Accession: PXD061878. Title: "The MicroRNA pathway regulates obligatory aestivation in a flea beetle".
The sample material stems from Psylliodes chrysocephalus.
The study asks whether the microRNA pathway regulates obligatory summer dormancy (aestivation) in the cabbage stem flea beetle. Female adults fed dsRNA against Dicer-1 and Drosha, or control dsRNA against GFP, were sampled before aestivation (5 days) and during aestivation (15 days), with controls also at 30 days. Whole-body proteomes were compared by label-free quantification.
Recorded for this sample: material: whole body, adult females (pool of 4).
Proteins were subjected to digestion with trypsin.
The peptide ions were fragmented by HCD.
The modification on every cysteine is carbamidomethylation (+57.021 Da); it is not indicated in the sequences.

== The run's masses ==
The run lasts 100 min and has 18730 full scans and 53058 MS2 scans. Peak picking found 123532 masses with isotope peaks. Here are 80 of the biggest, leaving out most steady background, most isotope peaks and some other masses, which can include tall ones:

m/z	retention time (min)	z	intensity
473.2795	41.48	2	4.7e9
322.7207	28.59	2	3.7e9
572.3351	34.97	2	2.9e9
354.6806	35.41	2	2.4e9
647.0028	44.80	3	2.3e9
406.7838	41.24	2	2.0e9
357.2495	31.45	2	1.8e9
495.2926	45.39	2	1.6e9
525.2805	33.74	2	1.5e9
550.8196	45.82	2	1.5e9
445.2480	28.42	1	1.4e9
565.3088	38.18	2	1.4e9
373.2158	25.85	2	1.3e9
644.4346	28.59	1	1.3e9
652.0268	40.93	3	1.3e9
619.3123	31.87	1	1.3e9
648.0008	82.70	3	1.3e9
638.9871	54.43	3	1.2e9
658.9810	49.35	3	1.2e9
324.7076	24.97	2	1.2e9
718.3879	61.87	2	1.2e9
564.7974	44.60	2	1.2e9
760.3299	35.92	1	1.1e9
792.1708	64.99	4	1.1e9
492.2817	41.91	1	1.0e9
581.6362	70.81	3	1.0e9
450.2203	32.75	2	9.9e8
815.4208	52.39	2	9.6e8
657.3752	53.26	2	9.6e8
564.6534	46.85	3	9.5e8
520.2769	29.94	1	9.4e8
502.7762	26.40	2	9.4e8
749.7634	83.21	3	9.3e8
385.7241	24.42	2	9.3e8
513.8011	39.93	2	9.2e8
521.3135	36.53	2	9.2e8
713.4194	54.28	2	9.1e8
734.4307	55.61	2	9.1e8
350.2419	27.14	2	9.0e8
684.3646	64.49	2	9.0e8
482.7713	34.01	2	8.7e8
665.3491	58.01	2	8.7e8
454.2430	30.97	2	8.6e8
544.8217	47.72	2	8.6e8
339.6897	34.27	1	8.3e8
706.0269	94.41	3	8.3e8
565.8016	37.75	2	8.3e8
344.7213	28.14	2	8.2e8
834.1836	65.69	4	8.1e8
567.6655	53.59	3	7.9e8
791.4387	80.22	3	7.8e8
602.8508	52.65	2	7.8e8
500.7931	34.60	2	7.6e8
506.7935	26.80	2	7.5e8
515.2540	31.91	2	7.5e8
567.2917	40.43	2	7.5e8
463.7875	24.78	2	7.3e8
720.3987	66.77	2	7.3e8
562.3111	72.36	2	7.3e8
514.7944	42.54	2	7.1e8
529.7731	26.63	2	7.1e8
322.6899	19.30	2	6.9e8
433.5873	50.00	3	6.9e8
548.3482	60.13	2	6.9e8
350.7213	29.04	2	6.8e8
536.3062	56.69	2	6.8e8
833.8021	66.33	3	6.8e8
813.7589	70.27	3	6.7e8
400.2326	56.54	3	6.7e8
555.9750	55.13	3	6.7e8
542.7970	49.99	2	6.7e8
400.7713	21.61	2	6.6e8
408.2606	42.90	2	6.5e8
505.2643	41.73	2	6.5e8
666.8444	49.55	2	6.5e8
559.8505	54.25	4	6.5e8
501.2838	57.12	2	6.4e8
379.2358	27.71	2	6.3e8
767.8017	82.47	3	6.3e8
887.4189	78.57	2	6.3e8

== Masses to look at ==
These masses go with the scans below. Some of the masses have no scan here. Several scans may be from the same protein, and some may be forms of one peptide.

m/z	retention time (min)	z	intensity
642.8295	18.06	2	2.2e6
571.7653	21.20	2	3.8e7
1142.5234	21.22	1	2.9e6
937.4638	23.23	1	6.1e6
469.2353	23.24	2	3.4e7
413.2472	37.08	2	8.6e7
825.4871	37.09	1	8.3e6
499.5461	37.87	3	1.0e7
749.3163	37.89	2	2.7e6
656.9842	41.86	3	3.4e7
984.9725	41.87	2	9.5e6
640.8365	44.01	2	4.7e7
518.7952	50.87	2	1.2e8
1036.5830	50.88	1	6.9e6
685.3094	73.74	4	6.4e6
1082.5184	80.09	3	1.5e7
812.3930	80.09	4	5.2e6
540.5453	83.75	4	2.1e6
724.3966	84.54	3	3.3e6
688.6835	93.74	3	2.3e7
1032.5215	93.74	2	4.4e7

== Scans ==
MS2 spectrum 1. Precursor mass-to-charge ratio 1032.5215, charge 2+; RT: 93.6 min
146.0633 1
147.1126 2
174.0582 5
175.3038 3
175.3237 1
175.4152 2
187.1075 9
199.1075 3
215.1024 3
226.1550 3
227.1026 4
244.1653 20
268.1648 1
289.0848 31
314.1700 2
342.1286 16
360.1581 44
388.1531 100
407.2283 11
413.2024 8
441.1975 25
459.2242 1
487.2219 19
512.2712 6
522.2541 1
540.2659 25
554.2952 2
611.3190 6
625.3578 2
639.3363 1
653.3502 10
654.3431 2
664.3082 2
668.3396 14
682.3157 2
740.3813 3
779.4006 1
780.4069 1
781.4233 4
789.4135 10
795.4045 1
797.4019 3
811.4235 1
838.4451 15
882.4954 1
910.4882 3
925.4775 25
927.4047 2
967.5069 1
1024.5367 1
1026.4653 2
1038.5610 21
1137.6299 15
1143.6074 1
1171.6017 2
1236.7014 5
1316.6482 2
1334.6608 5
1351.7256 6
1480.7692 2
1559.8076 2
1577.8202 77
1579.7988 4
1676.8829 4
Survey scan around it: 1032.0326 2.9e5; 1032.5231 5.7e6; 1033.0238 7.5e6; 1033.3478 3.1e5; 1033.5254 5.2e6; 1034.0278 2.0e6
Candidates, best first:
1. (ac)-MDVVPEDVVISGIGGFYPK 99%
Source protein: Uncharacterized protein (PSYICH_LOCUS14928, A0A9P0GMS7)
Marked peaks:
146.0633  a1
147.1126  y1
174.0582  b1
187.1075  int. DV-CO
199.1075  int. PE-CO
215.1024  int. DV
226.1550  y2-H2O
227.1026  int. PE
244.1653  y2
289.0848  b2
314.1700  int. DVV
342.1286  int. PED
360.1581  a3
388.1531  b3
407.2283  y3
441.1975  int. VPED
459.2242  a4
487.2219  b4
540.2659  int. PEDVV
554.2952  y4
611.3190  y5
653.3502  int. PEDVVI
668.3396  y6
780.4069  y15-H2O++
781.4233  y7
789.4135  y15++
838.4451  y8
925.4775  y9
927.4047  b8
1038.5610  y10
1137.6299  y11
1236.7014  y12
1351.7256  y13
1480.7692  y14
1559.8076  y15-H2O
1577.8202  y15
1676.8829  y16

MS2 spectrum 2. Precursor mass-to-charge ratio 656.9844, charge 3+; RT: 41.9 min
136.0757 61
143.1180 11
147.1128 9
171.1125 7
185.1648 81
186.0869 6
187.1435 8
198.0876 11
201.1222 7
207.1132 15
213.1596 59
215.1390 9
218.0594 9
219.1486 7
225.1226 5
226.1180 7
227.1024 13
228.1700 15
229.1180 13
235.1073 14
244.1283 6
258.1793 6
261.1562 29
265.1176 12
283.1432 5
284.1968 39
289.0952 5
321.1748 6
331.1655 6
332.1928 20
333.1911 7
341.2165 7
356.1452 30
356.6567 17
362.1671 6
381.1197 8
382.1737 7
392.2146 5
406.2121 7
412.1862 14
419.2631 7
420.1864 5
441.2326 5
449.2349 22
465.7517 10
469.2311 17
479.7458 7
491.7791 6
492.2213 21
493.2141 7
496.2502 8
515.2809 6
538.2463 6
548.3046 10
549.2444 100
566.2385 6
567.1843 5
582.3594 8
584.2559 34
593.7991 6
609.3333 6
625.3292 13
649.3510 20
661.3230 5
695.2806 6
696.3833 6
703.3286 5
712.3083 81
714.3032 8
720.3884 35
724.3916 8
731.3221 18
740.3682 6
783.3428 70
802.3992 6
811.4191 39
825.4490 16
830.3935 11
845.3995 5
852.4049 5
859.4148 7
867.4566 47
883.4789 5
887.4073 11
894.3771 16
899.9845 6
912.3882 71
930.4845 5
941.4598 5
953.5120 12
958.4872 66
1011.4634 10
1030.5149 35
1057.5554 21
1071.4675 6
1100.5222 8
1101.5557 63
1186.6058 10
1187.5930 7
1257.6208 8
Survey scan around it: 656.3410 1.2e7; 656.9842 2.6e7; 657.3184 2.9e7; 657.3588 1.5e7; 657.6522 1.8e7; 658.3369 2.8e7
Candidates, best first:
1. VKPEEIDFVEAYGCANK 99%
Source protein: Uncharacterized protein (PSYICH_LOCUS14928, A0A9P0GMS7)
Marked peaks:
136.0757  imm. Y
147.1128  y1
186.0869  int. AN
201.1222  int. ID-CO
207.1132  int. AY-CO
218.0594  int. GC
227.1024  int. PE
228.1700  b2
229.1180  int. ID
235.1073  int. AY
244.1283  y2-NH3
261.1562  y2
289.0952  int. GCA
332.1928  y3
356.1452  int. PEE
356.6567  y6++
381.1197  int. YGC
406.2121  b7++
469.2311  int. PEEI
479.7458  b8++
492.2213  y4
549.2444  y5
584.2559  int. PEEID
593.7991  b10++
695.2806  y6-NH3
696.3833  b6
712.3083  y6
731.3221  int. PEEIDF
783.3428  y7
811.4191  b7
894.3771  y8-H2O
912.3882  y8
941.4598  b8-NH3
958.4872  b8
1011.4634  y9
1057.5554  b9
1186.6058  b10
1257.6208  b11
Likely co-fragmented peptide: VIAYFATVGASSK, charge 2, m/z 657.36; its peaks: b2 213.1596, b3 284.1968, y3 321.1748, y4 392.2146, y5 449.2349, y6 548.3046, y7 649.3510, y8 720.3884, y9 867.4566, y10 1030.5149, y11 1101.5557

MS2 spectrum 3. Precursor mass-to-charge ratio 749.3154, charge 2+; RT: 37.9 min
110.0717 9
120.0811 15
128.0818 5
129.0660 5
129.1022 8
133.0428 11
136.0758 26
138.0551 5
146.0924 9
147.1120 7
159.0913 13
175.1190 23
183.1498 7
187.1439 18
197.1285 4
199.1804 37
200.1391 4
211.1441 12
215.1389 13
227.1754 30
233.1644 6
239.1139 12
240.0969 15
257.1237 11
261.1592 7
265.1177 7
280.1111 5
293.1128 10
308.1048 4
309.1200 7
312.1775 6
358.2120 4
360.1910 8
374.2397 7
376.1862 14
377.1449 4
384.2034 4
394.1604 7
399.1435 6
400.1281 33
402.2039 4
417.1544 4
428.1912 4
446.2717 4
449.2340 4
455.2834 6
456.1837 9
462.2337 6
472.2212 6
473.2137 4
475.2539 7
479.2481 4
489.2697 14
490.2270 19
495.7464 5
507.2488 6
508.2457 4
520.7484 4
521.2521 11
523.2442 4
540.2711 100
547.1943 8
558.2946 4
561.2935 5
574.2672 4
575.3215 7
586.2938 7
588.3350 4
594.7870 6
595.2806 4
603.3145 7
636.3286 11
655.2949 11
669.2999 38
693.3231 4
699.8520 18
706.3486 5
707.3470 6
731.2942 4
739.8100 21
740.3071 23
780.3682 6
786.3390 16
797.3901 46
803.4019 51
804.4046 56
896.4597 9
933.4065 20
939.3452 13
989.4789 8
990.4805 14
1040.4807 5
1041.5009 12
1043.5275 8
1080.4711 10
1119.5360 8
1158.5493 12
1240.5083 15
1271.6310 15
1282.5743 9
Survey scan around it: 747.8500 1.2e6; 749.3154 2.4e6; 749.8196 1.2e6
Candidates, best first:
1. QQCFFMDPMHR at M+1 99%
Source protein: Uncharacterized protein (PSYICH_LOCUS14928, A0A9P0GMS7)
Marked peaks:
110.0717  imm. H
120.0811  imm. F
133.0428  imm. C(cam)
175.1190  y1
239.1139  b2-H2O
240.0969  b2-NH3
257.1237  b2
312.1775  y2
399.1435  b3-H2O
400.1281  b3-NH3
417.1544  b3
523.2442  y4-NH3
540.2711  y4
547.1943  b4-NH3
655.2949  y5
739.8100  prec-H2O++
740.3071  prec-NH3++
786.3390  y6
933.4065  y7
939.3452  b7-H2O
1080.4711  y8
1240.5083  y9

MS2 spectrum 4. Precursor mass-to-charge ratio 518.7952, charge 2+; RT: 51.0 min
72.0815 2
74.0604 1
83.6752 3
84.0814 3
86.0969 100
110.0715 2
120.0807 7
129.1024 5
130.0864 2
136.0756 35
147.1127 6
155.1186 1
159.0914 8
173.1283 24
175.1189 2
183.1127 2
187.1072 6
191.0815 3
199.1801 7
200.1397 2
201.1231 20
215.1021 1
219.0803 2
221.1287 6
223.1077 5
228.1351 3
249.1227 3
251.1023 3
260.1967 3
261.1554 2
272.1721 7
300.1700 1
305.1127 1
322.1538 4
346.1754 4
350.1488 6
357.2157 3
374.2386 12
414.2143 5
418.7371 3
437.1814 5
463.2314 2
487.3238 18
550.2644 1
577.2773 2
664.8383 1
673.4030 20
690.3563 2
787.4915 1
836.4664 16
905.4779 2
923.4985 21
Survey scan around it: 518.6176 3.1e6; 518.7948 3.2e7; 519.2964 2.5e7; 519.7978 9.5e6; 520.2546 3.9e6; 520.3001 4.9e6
Candidates, best first:
1. ISYWLNLK 99%
Source protein: Uncharacterized protein (PSYICH_LOCUS14928, A0A9P0GMS7)
Marked peaks:
84.0814  imm. K-NH3
86.0969  imm. L/I
129.1024  y1-H2O
130.0864  y1-NH3
136.0756  imm. Y
147.1127  y1
159.0914  imm. W
173.1283  a2
183.1127  b2-H2O
200.1397  int. LN-CO
201.1231  b2
223.1077  int. SY-CO
228.1351  int. LN
251.1023  int. SY
260.1967  y2
300.1700  int. WL
322.1538  int. YW-CO
346.1754  b3-H2O
350.1488  int. YW
357.2157  y3-NH3
374.2386  y3
414.2143  int. WLN
418.7371  y6++
437.1814  int. SYW
463.2314  int. YWL
487.3238  y4
550.2644  b4
577.2773  int. YWLN
673.4030  y5
836.4664  y6
923.4985  y7

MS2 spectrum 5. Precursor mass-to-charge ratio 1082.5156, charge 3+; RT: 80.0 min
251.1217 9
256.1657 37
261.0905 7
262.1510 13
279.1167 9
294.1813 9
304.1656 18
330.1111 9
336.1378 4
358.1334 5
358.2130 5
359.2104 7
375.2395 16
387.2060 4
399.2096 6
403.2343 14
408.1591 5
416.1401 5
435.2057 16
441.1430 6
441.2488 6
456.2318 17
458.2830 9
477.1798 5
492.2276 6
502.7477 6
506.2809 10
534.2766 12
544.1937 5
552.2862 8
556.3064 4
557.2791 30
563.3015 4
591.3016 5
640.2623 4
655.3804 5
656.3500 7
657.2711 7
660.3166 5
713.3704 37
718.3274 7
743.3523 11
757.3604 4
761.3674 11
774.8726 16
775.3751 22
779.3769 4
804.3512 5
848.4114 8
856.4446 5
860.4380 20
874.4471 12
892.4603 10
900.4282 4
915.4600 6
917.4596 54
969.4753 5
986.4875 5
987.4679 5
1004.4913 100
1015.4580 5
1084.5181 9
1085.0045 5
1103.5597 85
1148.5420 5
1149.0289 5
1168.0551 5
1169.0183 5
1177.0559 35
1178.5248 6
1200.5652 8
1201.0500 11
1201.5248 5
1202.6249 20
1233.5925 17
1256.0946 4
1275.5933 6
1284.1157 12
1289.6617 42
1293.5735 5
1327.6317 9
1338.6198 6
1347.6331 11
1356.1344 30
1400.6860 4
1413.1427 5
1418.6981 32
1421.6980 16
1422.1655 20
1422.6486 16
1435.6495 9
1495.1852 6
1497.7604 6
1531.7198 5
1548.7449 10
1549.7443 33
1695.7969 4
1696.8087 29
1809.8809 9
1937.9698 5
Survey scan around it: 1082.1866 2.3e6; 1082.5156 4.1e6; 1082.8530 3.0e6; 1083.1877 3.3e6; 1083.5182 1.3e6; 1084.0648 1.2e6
Candidates, best first:
1. VGVFMGSTIGENDQLFMESVVSGFGVTGHSR at M+1 99%
Source protein: Uncharacterized protein (PSYICH_LOCUS14928, A0A9P0GMS7)
Marked peaks:
251.1217  int. FM-CO
256.1657  b3
261.0905  int. ME
262.1510  y2
279.1167  int. FM
304.1656  int. GVF
336.1378  int. FMG
358.1334  int. NDQ
375.2395  a4
399.2096  y3
403.2343  b4
408.1591  int. FME
416.1401  int. GEND
435.2057  int. GVFM
456.2318  y4
502.7477  y10++
506.2809  a5
534.2766  b5
552.2862  y11++
557.2791  y5
563.3015  a6
591.3016  b6
656.3500  y6
660.3166  b7-H2O
713.3704  y7
761.3674  b8-H2O
775.3751  y15++
779.3769  b8
860.4380  y8
874.4471  b9-H2O
892.4603  b9
900.4282  y9-NH3
917.4596  y9
969.4753  y18++
986.4875  y10-H2O
987.4679  y10-NH3
1004.4913  y10
1103.5597  y11
1148.5420  y21++
1168.0551  y22-H2O++
1177.0559  y22++
1202.6249  y12
1233.5925  y23++
1275.5933  y24-NH3++
1284.1157  y24++
1289.6617  y13
1327.6317  y25++
1347.6331  y26-NH3++
1356.1344  y26++
1400.6860  y14-H2O
1413.1427  y27-NH3++
1418.6981  y14
1435.6495  b14
1495.1852  y28++
1531.7198  b15-NH3
1548.7449  b15
1549.7443  y15
1695.7969  b16
1696.8087  y16
1809.8809  y17
1937.9698  y18

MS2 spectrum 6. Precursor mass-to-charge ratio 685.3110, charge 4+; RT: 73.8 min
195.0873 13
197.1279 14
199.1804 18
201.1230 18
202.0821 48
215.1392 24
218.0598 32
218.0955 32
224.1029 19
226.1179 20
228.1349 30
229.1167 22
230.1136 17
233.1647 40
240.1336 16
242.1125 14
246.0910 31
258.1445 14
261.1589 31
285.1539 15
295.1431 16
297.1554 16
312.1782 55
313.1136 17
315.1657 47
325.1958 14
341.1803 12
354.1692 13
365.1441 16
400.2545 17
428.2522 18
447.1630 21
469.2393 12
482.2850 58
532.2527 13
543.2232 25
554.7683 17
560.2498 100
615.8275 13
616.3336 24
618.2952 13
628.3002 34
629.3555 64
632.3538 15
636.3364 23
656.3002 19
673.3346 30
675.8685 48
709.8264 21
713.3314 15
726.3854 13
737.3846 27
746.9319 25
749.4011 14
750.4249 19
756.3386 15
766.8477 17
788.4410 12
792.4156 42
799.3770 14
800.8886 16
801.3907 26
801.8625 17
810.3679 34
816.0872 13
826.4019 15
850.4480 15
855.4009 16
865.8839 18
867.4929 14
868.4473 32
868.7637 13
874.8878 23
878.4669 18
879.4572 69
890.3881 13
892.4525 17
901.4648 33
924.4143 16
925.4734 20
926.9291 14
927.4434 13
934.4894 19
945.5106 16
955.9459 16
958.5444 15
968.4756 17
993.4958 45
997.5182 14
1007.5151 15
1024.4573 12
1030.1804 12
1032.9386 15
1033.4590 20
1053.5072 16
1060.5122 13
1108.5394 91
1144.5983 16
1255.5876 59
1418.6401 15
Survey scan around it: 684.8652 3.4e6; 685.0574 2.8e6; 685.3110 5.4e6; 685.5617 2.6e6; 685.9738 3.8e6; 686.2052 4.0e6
Candidates, best first:
1. NMSNLIGCVESNYFDNSYFGIHR at M+1 99%
Source protein: Uncharacterized protein (PSYICH_LOCUS14928, A0A9P0GMS7)
Marked peaks:
218.0955  a2
246.0910  b2
297.1554  int. SNL-H2O
312.1782  y2
315.1657  int. SNL
365.1441  int. SNY
428.2522  int. SNLI
447.1630  b4
482.2850  y4
532.2527  a5
543.2232  b5-NH3
554.7683  y9++
560.2498  b5
628.3002  y10++
629.3555  y5
656.3002  b6-NH3
673.3346  b6
709.8264  y11++
713.3314  b7-NH3
766.8477  y12++
792.4156  y6
801.8625  y13-NH3++
810.3679  y13++
865.8839  y14-H2O++
874.8878  y14++
879.4572  y7
890.3881  b8
924.4143  y15++
993.4958  y8
1032.9386  y17++
1255.5876  y10
1418.6401  y11

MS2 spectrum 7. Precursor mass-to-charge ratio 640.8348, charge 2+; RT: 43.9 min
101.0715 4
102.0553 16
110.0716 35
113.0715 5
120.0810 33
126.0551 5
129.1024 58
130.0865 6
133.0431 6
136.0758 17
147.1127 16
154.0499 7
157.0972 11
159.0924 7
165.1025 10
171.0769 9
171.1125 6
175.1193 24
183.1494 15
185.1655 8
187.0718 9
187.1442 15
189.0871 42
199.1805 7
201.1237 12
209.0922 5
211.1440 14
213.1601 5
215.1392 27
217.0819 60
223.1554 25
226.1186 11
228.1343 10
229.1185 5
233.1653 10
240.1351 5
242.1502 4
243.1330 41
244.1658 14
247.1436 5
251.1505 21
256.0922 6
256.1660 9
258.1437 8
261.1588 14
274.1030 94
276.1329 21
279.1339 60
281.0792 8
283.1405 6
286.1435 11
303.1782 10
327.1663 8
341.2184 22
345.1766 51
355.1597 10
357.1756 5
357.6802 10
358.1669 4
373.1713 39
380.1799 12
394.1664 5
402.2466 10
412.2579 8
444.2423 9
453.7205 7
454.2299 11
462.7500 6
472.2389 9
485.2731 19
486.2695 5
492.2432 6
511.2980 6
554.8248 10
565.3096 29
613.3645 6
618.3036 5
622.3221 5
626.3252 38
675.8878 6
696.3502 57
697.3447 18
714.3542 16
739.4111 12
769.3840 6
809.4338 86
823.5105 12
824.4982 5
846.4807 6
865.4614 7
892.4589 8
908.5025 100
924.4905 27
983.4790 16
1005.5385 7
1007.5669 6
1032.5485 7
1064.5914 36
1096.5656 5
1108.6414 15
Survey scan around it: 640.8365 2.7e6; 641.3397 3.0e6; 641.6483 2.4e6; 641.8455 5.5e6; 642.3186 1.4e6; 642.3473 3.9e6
Candidates, best first:
1. SEGVVLMYVQR 99%
Source protein: Uncharacterized protein (PSYICH_LOCUS14928, A0A9P0GMS7)
Marked peaks:
101.0715  imm. Q
102.0553  imm. E
136.0758  imm. Y
175.1193  y1
189.0871  a2
217.0819  b2
256.0922  b3-H2O
256.1660  int. GVV
274.1030  b3
303.1782  y2
345.1766  a4
355.1597  b4-H2O
373.1713  b4
402.2466  y3
444.2423  a5
454.2299  b5-H2O
472.2389  b5
565.3096  y4
696.3502  y5
809.4338  y6
908.5025  y7
1007.5669  y8
1064.5914  y9

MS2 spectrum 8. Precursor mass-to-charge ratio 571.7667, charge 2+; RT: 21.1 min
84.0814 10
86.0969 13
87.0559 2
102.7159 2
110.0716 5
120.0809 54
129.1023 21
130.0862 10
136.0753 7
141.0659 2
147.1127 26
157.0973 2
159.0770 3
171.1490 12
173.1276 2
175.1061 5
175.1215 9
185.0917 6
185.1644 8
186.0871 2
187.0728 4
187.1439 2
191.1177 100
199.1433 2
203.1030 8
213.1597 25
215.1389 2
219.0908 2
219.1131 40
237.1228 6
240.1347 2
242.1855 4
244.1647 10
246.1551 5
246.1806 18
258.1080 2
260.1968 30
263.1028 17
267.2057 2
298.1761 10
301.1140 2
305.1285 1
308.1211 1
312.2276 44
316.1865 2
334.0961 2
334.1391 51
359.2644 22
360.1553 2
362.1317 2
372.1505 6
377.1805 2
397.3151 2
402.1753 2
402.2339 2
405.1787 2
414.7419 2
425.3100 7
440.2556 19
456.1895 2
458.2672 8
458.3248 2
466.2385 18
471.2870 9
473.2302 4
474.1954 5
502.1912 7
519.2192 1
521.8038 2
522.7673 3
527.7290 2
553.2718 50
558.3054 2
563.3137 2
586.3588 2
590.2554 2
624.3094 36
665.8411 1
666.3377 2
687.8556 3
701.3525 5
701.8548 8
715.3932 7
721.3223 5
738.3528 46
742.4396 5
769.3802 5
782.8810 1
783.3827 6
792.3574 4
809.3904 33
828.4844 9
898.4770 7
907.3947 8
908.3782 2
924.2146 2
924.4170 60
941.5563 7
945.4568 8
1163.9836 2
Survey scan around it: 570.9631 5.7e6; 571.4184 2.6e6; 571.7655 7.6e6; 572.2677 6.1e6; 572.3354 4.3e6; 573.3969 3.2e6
Candidates, best first:
1. AFDANASGYAR 99%
Source protein: Uncharacterized protein (PSYICH_LOCUS14928, A0A9P0GMS7)
Marked peaks:
87.0559  imm. N
120.0809  imm. F
136.0753  imm. Y
141.0659  int. AS-H2O
159.0770  int. AS
175.1215  y1
186.0871  int. AN
187.0728  int. DA
191.1177  a2
219.1131  b2
246.1551  y2
263.1028  int. FD
301.1140  int. DAN
308.1211  int. SGY
334.1391  b3
372.1505  int. DANA
377.1805  a4
405.1787  b4
466.2385  y4
502.1912  b5-NH3
519.2192  b5
527.7290  y10-NH3++
553.2718  y5
590.2554  b6
624.3094  y6
721.3223  y7-NH3
738.3528  y7
792.3574  y8-NH3
809.3904  y8
907.3947  y9-NH3
924.4170  y9
Likely co-fragmented peptide: TTLLEKPDVK, charge 2, m/z 572.34; its peaks: y1 147.1127, b2 203.1030, y2 246.1806, b3 316.1865, y5 586.3588, y6 715.3932, y7 828.4844

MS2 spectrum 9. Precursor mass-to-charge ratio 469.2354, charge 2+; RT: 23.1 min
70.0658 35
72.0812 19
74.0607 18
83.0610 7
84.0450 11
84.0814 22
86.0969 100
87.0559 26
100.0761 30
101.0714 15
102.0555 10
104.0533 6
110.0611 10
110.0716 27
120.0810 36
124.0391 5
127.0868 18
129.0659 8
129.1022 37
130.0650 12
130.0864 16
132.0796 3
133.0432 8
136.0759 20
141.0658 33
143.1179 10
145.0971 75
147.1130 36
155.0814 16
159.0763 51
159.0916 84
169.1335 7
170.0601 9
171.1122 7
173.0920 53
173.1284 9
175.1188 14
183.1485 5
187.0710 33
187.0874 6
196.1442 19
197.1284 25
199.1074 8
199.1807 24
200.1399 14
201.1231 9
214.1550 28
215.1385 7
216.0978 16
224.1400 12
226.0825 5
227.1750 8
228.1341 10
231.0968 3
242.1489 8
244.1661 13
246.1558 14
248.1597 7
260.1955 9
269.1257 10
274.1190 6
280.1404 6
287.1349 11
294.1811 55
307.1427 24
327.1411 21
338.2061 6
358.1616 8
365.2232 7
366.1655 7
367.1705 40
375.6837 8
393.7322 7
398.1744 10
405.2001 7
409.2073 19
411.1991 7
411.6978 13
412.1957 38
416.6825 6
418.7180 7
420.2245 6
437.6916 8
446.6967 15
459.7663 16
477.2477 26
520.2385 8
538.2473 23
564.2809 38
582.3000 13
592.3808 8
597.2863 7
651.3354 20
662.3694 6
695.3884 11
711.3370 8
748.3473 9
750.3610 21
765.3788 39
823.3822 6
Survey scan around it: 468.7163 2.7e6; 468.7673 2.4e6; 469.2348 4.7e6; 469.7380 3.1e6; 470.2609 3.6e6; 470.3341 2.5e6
Candidates, best first:
1. ATNLEDFK 99%
Source protein: Uncharacterized protein (PSYICH_LOCUS14928, A0A9P0GMS7)
Marked peaks:
74.0607  imm. T
84.0450  imm. E-H2O
84.0814  imm. K-NH3
86.0969  imm. L/I
87.0559  imm. N
102.0555  imm. E
120.0810  imm. F
129.1022  y1-H2O
130.0864  y1-NH3
145.0971  a2
147.1130  y1
155.0814  b2-H2O
173.0920  b2
269.1257  b3-H2O
287.1349  b3
294.1811  y2
358.1616  int. LED
409.2073  y3
520.2385  y4-H2O
538.2473  y4
651.3354  y5
748.3473  y6-NH3
765.3788  y6

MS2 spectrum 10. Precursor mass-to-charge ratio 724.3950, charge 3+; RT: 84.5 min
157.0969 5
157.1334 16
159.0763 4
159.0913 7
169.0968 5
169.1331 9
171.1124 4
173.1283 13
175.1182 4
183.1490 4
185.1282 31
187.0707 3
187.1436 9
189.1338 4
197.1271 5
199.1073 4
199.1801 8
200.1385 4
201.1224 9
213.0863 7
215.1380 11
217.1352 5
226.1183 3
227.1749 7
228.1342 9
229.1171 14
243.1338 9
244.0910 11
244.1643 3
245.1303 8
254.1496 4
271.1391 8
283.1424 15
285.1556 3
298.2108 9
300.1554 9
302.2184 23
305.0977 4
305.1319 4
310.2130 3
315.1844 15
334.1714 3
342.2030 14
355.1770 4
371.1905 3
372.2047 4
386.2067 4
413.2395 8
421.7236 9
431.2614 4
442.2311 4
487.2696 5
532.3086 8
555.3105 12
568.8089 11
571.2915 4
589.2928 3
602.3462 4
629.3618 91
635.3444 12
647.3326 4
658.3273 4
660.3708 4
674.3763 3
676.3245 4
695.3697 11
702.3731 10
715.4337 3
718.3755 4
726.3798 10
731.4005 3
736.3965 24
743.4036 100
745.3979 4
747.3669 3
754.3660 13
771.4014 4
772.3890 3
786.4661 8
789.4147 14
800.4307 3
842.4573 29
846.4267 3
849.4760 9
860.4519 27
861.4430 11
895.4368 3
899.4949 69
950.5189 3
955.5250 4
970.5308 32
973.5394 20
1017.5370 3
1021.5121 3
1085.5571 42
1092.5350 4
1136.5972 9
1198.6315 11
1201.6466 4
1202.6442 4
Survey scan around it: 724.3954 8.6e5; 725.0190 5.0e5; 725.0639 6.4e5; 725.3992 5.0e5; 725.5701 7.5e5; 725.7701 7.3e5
Candidates, best first:
1. LALEGAFSALLDAGVNPTEIR(me) 75%
2. LALEGAFSALLDAGVNPTE(me)IR 10%
These differ only in where the modification sits.
Source protein: Uncharacterized protein (PSYICH_LOCUS14928, A0A9P0GMS7)
Marked peaks for the leading candidate:
157.0969  int. GV
157.1334  a2
159.0763  int. SA
171.1124  int. PT-CO
185.1282  b2
187.0707  int. EG
189.1338  y1
199.1073  int. PT
199.1801  int. LL-CO
201.1224  int. LD-CO
215.1380  int. LE-CO
227.1749  int. LL
228.1342  int. AGV
229.1171  int. LD
243.1338  int. LE
244.0910  int. DAG
271.1391  int. GVN
298.2108  b3
300.1554  int. LEG
302.2184  y2
315.1844  y5++
342.2030  int. LLD
371.1905  int. ALEG
372.2047  y6++
413.2395  int. ALLD
431.2614  y3
532.3086  y4
555.3105  b6
629.3618  y5
726.3798  y6-NH3
743.4036  y6
771.4014  b8-H2O
789.4147  b8
860.4519  b9
899.4949  y8
955.5250  b10-H2O
970.5308  y9
973.5394  b10
1085.5571  y10
1198.6315  y11
1201.6466  b12
1202.6442  b12 isotope

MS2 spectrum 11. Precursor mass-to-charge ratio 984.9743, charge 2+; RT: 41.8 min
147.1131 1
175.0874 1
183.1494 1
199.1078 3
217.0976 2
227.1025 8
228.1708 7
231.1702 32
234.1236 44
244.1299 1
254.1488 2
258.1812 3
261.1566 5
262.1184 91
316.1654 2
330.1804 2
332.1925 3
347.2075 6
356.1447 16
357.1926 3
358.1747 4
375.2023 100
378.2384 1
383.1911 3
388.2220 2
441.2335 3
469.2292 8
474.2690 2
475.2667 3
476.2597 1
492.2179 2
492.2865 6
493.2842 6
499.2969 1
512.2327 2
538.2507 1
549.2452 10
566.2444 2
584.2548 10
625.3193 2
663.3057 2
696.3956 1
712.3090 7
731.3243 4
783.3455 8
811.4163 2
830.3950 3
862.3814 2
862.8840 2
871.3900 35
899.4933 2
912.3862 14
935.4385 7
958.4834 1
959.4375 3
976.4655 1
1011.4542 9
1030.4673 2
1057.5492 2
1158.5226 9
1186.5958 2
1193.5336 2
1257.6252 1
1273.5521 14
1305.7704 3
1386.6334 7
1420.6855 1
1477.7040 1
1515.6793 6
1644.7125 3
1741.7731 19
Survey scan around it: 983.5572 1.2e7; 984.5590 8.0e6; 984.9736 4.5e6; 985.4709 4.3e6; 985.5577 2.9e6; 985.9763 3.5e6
Same neutral mass as scan 2, in a different charge state and at about the same time. The peaks in common include scan 2's y2, y3, y4, y5, y6, y7, y8 and y9.
Candidates, best first:
1. VKPEEIDFVEAYGCANK 99%
Source protein: Uncharacterized protein (PSYICH_LOCUS14928, A0A9P0GMS7)
Marked peaks:
147.1131  y1
228.1708  b2
244.1299  y2-NH3
261.1566  y2
332.1925  y3
356.1447  int. PEE
469.2292  int. PEEI
492.2179  y4
549.2452  y5
584.2548  int. PEEID
696.3956  b6
712.3090  y6
731.3243  int. PEEIDF
783.3455  y7
811.4163  b7
862.3814  y15-H2O++
862.8840  y15-NH3++
871.3900  y15++
912.3862  y8
935.4385  y16++
958.4834  b8
976.4655  prec-NH3++
1011.4542  y9
1057.5492  b9
1158.5226  y10
1186.5958  b10
1257.6252  b11
1273.5521  y11
1386.6334  y12
1420.6855  b12
1477.7040  b13
1515.6793  y13
1644.7125  y14
1741.7731  y15

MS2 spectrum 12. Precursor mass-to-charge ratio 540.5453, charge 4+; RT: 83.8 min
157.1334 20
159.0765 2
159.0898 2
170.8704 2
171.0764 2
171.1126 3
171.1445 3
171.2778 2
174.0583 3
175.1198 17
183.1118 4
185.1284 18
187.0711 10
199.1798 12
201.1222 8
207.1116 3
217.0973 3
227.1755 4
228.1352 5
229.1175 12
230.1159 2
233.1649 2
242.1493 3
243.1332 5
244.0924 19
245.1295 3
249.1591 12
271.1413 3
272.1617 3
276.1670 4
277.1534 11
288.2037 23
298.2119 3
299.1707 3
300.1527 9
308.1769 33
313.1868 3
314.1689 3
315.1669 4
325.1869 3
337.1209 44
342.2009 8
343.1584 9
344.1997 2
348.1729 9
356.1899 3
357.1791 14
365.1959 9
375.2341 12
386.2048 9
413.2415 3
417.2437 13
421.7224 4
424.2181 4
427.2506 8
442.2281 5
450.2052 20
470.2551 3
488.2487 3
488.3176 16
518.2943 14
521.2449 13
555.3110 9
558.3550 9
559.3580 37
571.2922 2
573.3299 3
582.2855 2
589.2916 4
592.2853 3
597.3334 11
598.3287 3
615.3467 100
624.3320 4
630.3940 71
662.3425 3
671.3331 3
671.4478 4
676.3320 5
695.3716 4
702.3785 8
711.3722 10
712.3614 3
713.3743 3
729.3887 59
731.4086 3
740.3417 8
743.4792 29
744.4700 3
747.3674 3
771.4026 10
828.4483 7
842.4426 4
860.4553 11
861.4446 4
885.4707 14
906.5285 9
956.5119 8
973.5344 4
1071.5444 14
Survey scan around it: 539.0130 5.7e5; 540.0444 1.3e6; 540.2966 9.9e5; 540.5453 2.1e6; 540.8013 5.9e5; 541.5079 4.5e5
Candidates, best first:
1. LALEGAFSALLDAGVNPTEIR at M+2 99%
Source protein: Uncharacterized protein (PSYICH_LOCUS14928, A0A9P0GMS7)
Marked peaks:
157.1334  a2
159.0765  int. SA
175.1198  y1
185.1284  b2
187.0711  int. EG
199.1798  int. LL-CO
201.1222  int. LD-CO
227.1755  int. LL
228.1352  int. AGV
229.1175  int. LD
243.1332  int. LE
244.0924  int. DAG
271.1413  int. GVN
272.1617  int. SAL
288.2037  y2
298.2119  b3
299.1707  y5-H2O++
300.1527  int. LEG
308.1769  y5++
314.1689  int. ALE
342.2009  int. LLD
343.1584  int. DAGV
356.1899  y6-H2O++
357.1791  int. LDAG
365.1959  y6++
413.2415  int. ALLD
417.2437  y3
427.2506  b4
470.2551  y9-NH3++
518.2943  y4
555.3110  b6
597.3334  y5-H2O
598.3287  y5-NH3
615.3467  y5
702.3785  b7
711.3722  y6-H2O
712.3614  y6-NH3
729.3887  y6
771.4026  b8-H2O
828.4483  y7
842.4426  b9-H2O
860.4553  b9
885.4707  y8
956.5119  y9
973.5344  b10
1071.5444  y10

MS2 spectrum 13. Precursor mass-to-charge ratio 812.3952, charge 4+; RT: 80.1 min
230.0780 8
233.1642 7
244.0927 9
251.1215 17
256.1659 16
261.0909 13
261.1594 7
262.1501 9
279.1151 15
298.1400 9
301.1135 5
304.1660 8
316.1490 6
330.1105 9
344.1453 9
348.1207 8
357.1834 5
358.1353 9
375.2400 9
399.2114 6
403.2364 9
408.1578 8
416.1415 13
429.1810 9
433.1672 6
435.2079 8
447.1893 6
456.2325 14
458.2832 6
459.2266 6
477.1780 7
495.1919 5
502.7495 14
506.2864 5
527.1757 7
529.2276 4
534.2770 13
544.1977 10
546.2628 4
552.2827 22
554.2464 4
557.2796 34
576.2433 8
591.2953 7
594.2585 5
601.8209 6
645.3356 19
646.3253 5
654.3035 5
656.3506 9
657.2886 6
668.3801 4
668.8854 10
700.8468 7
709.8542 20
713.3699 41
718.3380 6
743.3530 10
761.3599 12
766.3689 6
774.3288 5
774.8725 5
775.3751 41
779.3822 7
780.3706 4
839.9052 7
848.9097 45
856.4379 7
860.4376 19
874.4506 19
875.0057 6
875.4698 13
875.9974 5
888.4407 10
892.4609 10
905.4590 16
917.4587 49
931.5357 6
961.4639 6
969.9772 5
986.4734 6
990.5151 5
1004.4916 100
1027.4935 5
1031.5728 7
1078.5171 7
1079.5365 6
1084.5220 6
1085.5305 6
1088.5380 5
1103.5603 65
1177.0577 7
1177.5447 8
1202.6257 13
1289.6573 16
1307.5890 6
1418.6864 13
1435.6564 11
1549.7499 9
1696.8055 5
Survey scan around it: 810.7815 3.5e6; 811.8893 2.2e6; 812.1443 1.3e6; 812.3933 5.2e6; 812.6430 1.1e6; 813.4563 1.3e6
Candidates, best first:
1. VGVFMGSTIGENDQLFMESVVSGFGVTGHSR at M+2 98%
Source protein: Uncharacterized protein (PSYICH_LOCUS14928, A0A9P0GMS7)
Marked peaks:
230.0780  int. ND
233.1642  int. LF-CO
244.0927  int. EN
251.1215  int. FM-CO
256.1659  b3
261.0909  int. ME
261.1594  int. LF
262.1501  y2
279.1151  int. FM
298.1400  int. ESV-H2O
301.1135  int. GEN
304.1660  int. GVF
316.1490  int. ESV
330.1105  int. MES-H2O
348.1207  int. MES
357.1834  y7++
358.1353  int. NDQ
375.2400  a4
399.2114  y3
403.2364  b4
408.1578  int. FME
416.1415  int. GEND
435.2079  int. GVFM
447.1893  int. MESV
456.2325  y4
459.2266  y9++
495.1919  int. FMES
502.7495  y10++
534.2770  b5
552.2827  y11++
557.2796  y5
591.2953  b6
601.8209  y12++
645.3356  y13++
656.3506  y6
700.8468  y14-H2O++
709.8542  y14++
713.3699  y7
761.3599  b8-H2O
766.3689  y15-H2O++
775.3751  y15++
779.3822  b8
839.9052  y16-H2O++
848.9097  y16++
860.4376  y8
874.4506  b9-H2O
892.4609  b9
905.4590  y17++
917.4587  y9
986.4734  y10-H2O
1004.4916  y10
1078.5171  b11
1103.5603  y11
1177.0577  y22++
1202.6257  y12
1289.6573  y13
1307.5890  b13
1418.6864  y14
1435.6564  b14
1549.7499  y15
1696.8055  y16

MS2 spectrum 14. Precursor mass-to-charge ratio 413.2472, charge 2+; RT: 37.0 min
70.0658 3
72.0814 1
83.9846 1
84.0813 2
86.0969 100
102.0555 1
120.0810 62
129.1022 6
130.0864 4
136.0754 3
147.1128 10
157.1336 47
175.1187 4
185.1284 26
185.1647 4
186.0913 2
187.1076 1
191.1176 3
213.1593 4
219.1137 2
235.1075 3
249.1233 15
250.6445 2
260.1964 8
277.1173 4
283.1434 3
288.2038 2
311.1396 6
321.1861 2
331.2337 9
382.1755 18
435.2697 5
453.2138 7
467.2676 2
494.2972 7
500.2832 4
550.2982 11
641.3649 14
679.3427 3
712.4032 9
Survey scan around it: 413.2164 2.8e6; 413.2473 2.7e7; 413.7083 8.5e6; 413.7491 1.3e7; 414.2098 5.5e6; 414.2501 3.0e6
Candidates, best first:
1. LAFYAIK 99%
Source protein: Uncharacterized protein (PSYICH_LOCUS14928, A0A9P0GMS7)
Marked peaks:
84.0813  imm. K-NH3
86.0969  imm. L/I
120.0810  imm. F
129.1022  y1-H2O
130.0864  y1-NH3
136.0754  imm. Y
147.1128  y1
157.1336  a2
185.1284  b2
191.1176  int. AF-CO
219.1137  int. AF
235.1075  int. YA
260.1964  y2
283.1434  int. FY-CO
311.1396  int. FY
321.1861  y5++
331.2337  y3
382.1755  int. AFY
453.2138  int. AFYA
494.2972  y4
641.3649  y5
712.4032  y6

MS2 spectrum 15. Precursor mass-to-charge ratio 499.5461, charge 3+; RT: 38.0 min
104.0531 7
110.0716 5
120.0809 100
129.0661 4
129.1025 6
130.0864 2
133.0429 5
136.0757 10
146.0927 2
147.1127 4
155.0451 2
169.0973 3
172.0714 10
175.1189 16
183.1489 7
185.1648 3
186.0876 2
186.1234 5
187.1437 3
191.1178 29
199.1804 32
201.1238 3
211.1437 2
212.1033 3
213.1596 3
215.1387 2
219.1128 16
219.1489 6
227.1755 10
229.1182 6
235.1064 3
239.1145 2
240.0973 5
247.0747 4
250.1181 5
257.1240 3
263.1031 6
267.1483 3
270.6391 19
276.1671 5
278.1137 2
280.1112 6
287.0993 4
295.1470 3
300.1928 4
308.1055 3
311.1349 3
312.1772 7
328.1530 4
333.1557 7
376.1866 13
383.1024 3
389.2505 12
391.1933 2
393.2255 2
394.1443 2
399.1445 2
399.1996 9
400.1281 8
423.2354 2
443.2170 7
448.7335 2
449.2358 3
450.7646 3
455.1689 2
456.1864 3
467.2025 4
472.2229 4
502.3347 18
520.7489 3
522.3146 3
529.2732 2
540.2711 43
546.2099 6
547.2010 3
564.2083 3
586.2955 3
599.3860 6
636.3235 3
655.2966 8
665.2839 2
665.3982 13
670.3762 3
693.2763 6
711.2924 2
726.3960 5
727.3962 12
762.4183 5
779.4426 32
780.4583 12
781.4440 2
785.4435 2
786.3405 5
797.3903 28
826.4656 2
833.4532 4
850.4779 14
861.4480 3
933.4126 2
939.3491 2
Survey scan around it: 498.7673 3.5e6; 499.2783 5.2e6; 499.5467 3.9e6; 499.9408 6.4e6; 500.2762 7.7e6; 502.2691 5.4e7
Candidates, best first:
1. QQCFFMDPMHR 99%
Source protein: Uncharacterized protein (PSYICH_LOCUS14928, A0A9P0GMS7)
Marked peaks:
104.0531  imm. M
110.0716  imm. H
120.0809  imm. F
133.0429  imm. C(cam)
175.1189  y1
239.1145  b2-H2O
240.0973  b2-NH3
257.1240  b2
270.6391  y4++
295.1470  y2-NH3
312.1772  y2
328.1530  y5++
394.1443  int. FMD
399.1445  b3-H2O
400.1281  b3-NH3
443.2170  y3
467.2025  y7++
540.2711  y4
546.2099  b4-H2O
547.2010  b4-NH3
655.2966  y5
693.2763  b5-H2O
711.2924  b5
786.3405  y6
933.4126  y7
939.3491  b7-H2O
Likely co-fragmented peptide: FANYLLTR, charge 2, m/z 499.28; its peaks: b2 219.1128, y2 276.1671, b3 333.1557, y3 389.2505, y4 502.3347, y5 665.3982, y6 779.4426, y7 850.4779

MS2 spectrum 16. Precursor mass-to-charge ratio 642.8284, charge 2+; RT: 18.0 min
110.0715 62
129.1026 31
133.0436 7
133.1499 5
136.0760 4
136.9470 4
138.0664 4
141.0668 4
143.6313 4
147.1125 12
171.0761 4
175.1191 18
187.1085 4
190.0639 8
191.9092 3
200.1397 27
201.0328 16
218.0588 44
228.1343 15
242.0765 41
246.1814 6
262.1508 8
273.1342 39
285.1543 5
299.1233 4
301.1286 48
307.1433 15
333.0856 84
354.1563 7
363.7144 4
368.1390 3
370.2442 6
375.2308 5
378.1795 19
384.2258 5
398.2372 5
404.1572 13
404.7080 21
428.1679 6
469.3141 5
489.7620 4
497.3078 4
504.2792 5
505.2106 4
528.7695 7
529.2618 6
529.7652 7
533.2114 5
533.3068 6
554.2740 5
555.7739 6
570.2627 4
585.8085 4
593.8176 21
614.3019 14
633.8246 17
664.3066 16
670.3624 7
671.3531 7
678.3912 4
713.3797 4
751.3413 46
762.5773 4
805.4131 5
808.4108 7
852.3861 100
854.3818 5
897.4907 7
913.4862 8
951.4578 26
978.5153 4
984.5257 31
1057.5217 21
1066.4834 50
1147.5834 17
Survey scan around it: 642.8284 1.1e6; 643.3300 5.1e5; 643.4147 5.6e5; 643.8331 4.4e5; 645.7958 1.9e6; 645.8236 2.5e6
Candidates, best first:
1. HYASIVHVACK 99%
Source protein: Uncharacterized protein (PSYICH_LOCUS14928, A0A9P0GMS7)
Marked peaks:
110.0715  imm. H
129.1026  y1-H2O
133.0436  imm. C(cam)
136.0760  imm. Y
147.1125  y1
273.1342  a2
301.1286  b2
307.1433  y2
354.1563  b3-H2O
378.1795  y3
404.7080  b7++
489.7620  b9++
554.2740  b5-H2O
614.3019  y5
633.8246  prec-H2O++
671.3531  b6
713.3797  y6
808.4108  b7
913.4862  y8
978.5153  b9
984.5257  y9
1147.5834  y10
Likely co-fragmented peptide: GCDVTSCEISR, charge 2, m/z 642.27; its peaks: y1 175.1191, b2 218.0588, y2 262.1508, b3 333.0856, y4 504.2792, y5 664.3066, y6 751.3413, y7 852.3861, y8 951.4578, y9 1066.4834

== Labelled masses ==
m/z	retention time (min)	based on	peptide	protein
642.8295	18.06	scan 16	HYASIVHVACK	Uncharacterized protein (A0A9P0GMS7)
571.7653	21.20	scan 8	AFDANASGYAR	Uncharacterized protein (A0A9P0GMS7)
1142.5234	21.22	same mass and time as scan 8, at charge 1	AFDANASGYAR	Uncharacterized protein (A0A9P0GMS7)
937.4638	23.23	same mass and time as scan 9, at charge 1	ATNLEDFK	Uncharacterized protein (A0A9P0GMS7)
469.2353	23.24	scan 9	ATNLEDFK	Uncharacterized protein (A0A9P0GMS7)
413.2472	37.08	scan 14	LAFYAIK	Uncharacterized protein (A0A9P0GMS7)
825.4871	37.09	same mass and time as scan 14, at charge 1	LAFYAIK	Uncharacterized protein (A0A9P0GMS7)
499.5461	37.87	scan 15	QQCFFMDPMHR	Uncharacterized protein (A0A9P0GMS7)
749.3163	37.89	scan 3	QQCFFMDPMHR at M+1	Uncharacterized protein (A0A9P0GMS7)
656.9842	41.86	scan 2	VKPEEIDFVEAYGCANK	Uncharacterized protein (A0A9P0GMS7)
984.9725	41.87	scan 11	VKPEEIDFVEAYGCANK	Uncharacterized protein (A0A9P0GMS7)
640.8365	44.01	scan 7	SEGVVLMYVQR	Uncharacterized protein (A0A9P0GMS7)
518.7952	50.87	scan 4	ISYWLNLK	Uncharacterized protein (A0A9P0GMS7)
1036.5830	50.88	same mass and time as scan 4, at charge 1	ISYWLNLK	Uncharacterized protein (A0A9P0GMS7)
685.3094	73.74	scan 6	NMSNLIGCVESNYFDNSYFGIHR at M+1	Uncharacterized protein (A0A9P0GMS7)
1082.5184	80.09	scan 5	VGVFMGSTIGENDQLFMESVVSGFGVTGHSR at M+1	Uncharacterized protein (A0A9P0GMS7)
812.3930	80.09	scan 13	VGVFMGSTIGENDQLFMESVVSGFGVTGHSR at M+2	Uncharacterized protein (A0A9P0GMS7)
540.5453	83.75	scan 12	LALEGAFSALLDAGVNPTEIR at M+2	Uncharacterized protein (A0A9P0GMS7)
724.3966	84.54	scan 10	LALEGAFSALLDAGVNPTEIR(me) (site uncertain)	Uncharacterized protein (A0A9P0GMS7)
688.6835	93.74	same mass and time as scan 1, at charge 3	(ac)-MDVVPEDVVISGIGGFYPK	Uncharacterized protein (A0A9P0GMS7)
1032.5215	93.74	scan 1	(ac)-MDVVPEDVVISGIGGFYPK	Uncharacterized protein (A0A9P0GMS7)

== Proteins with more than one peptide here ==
- Scans 1, 2, 3, 4, 5, 6, 7, 8, 9, 10, 11, 12, 13, 14, 15 and 16: 12 peptides of Uncharacterized protein (PSYICH_LOCUS14928, A0A9P0GMS7). These scans cover residues 1-27, 46-100, 104-134, 141-148, 167-173, 211-232, 239-249 and 279-295 of its 2132 residues.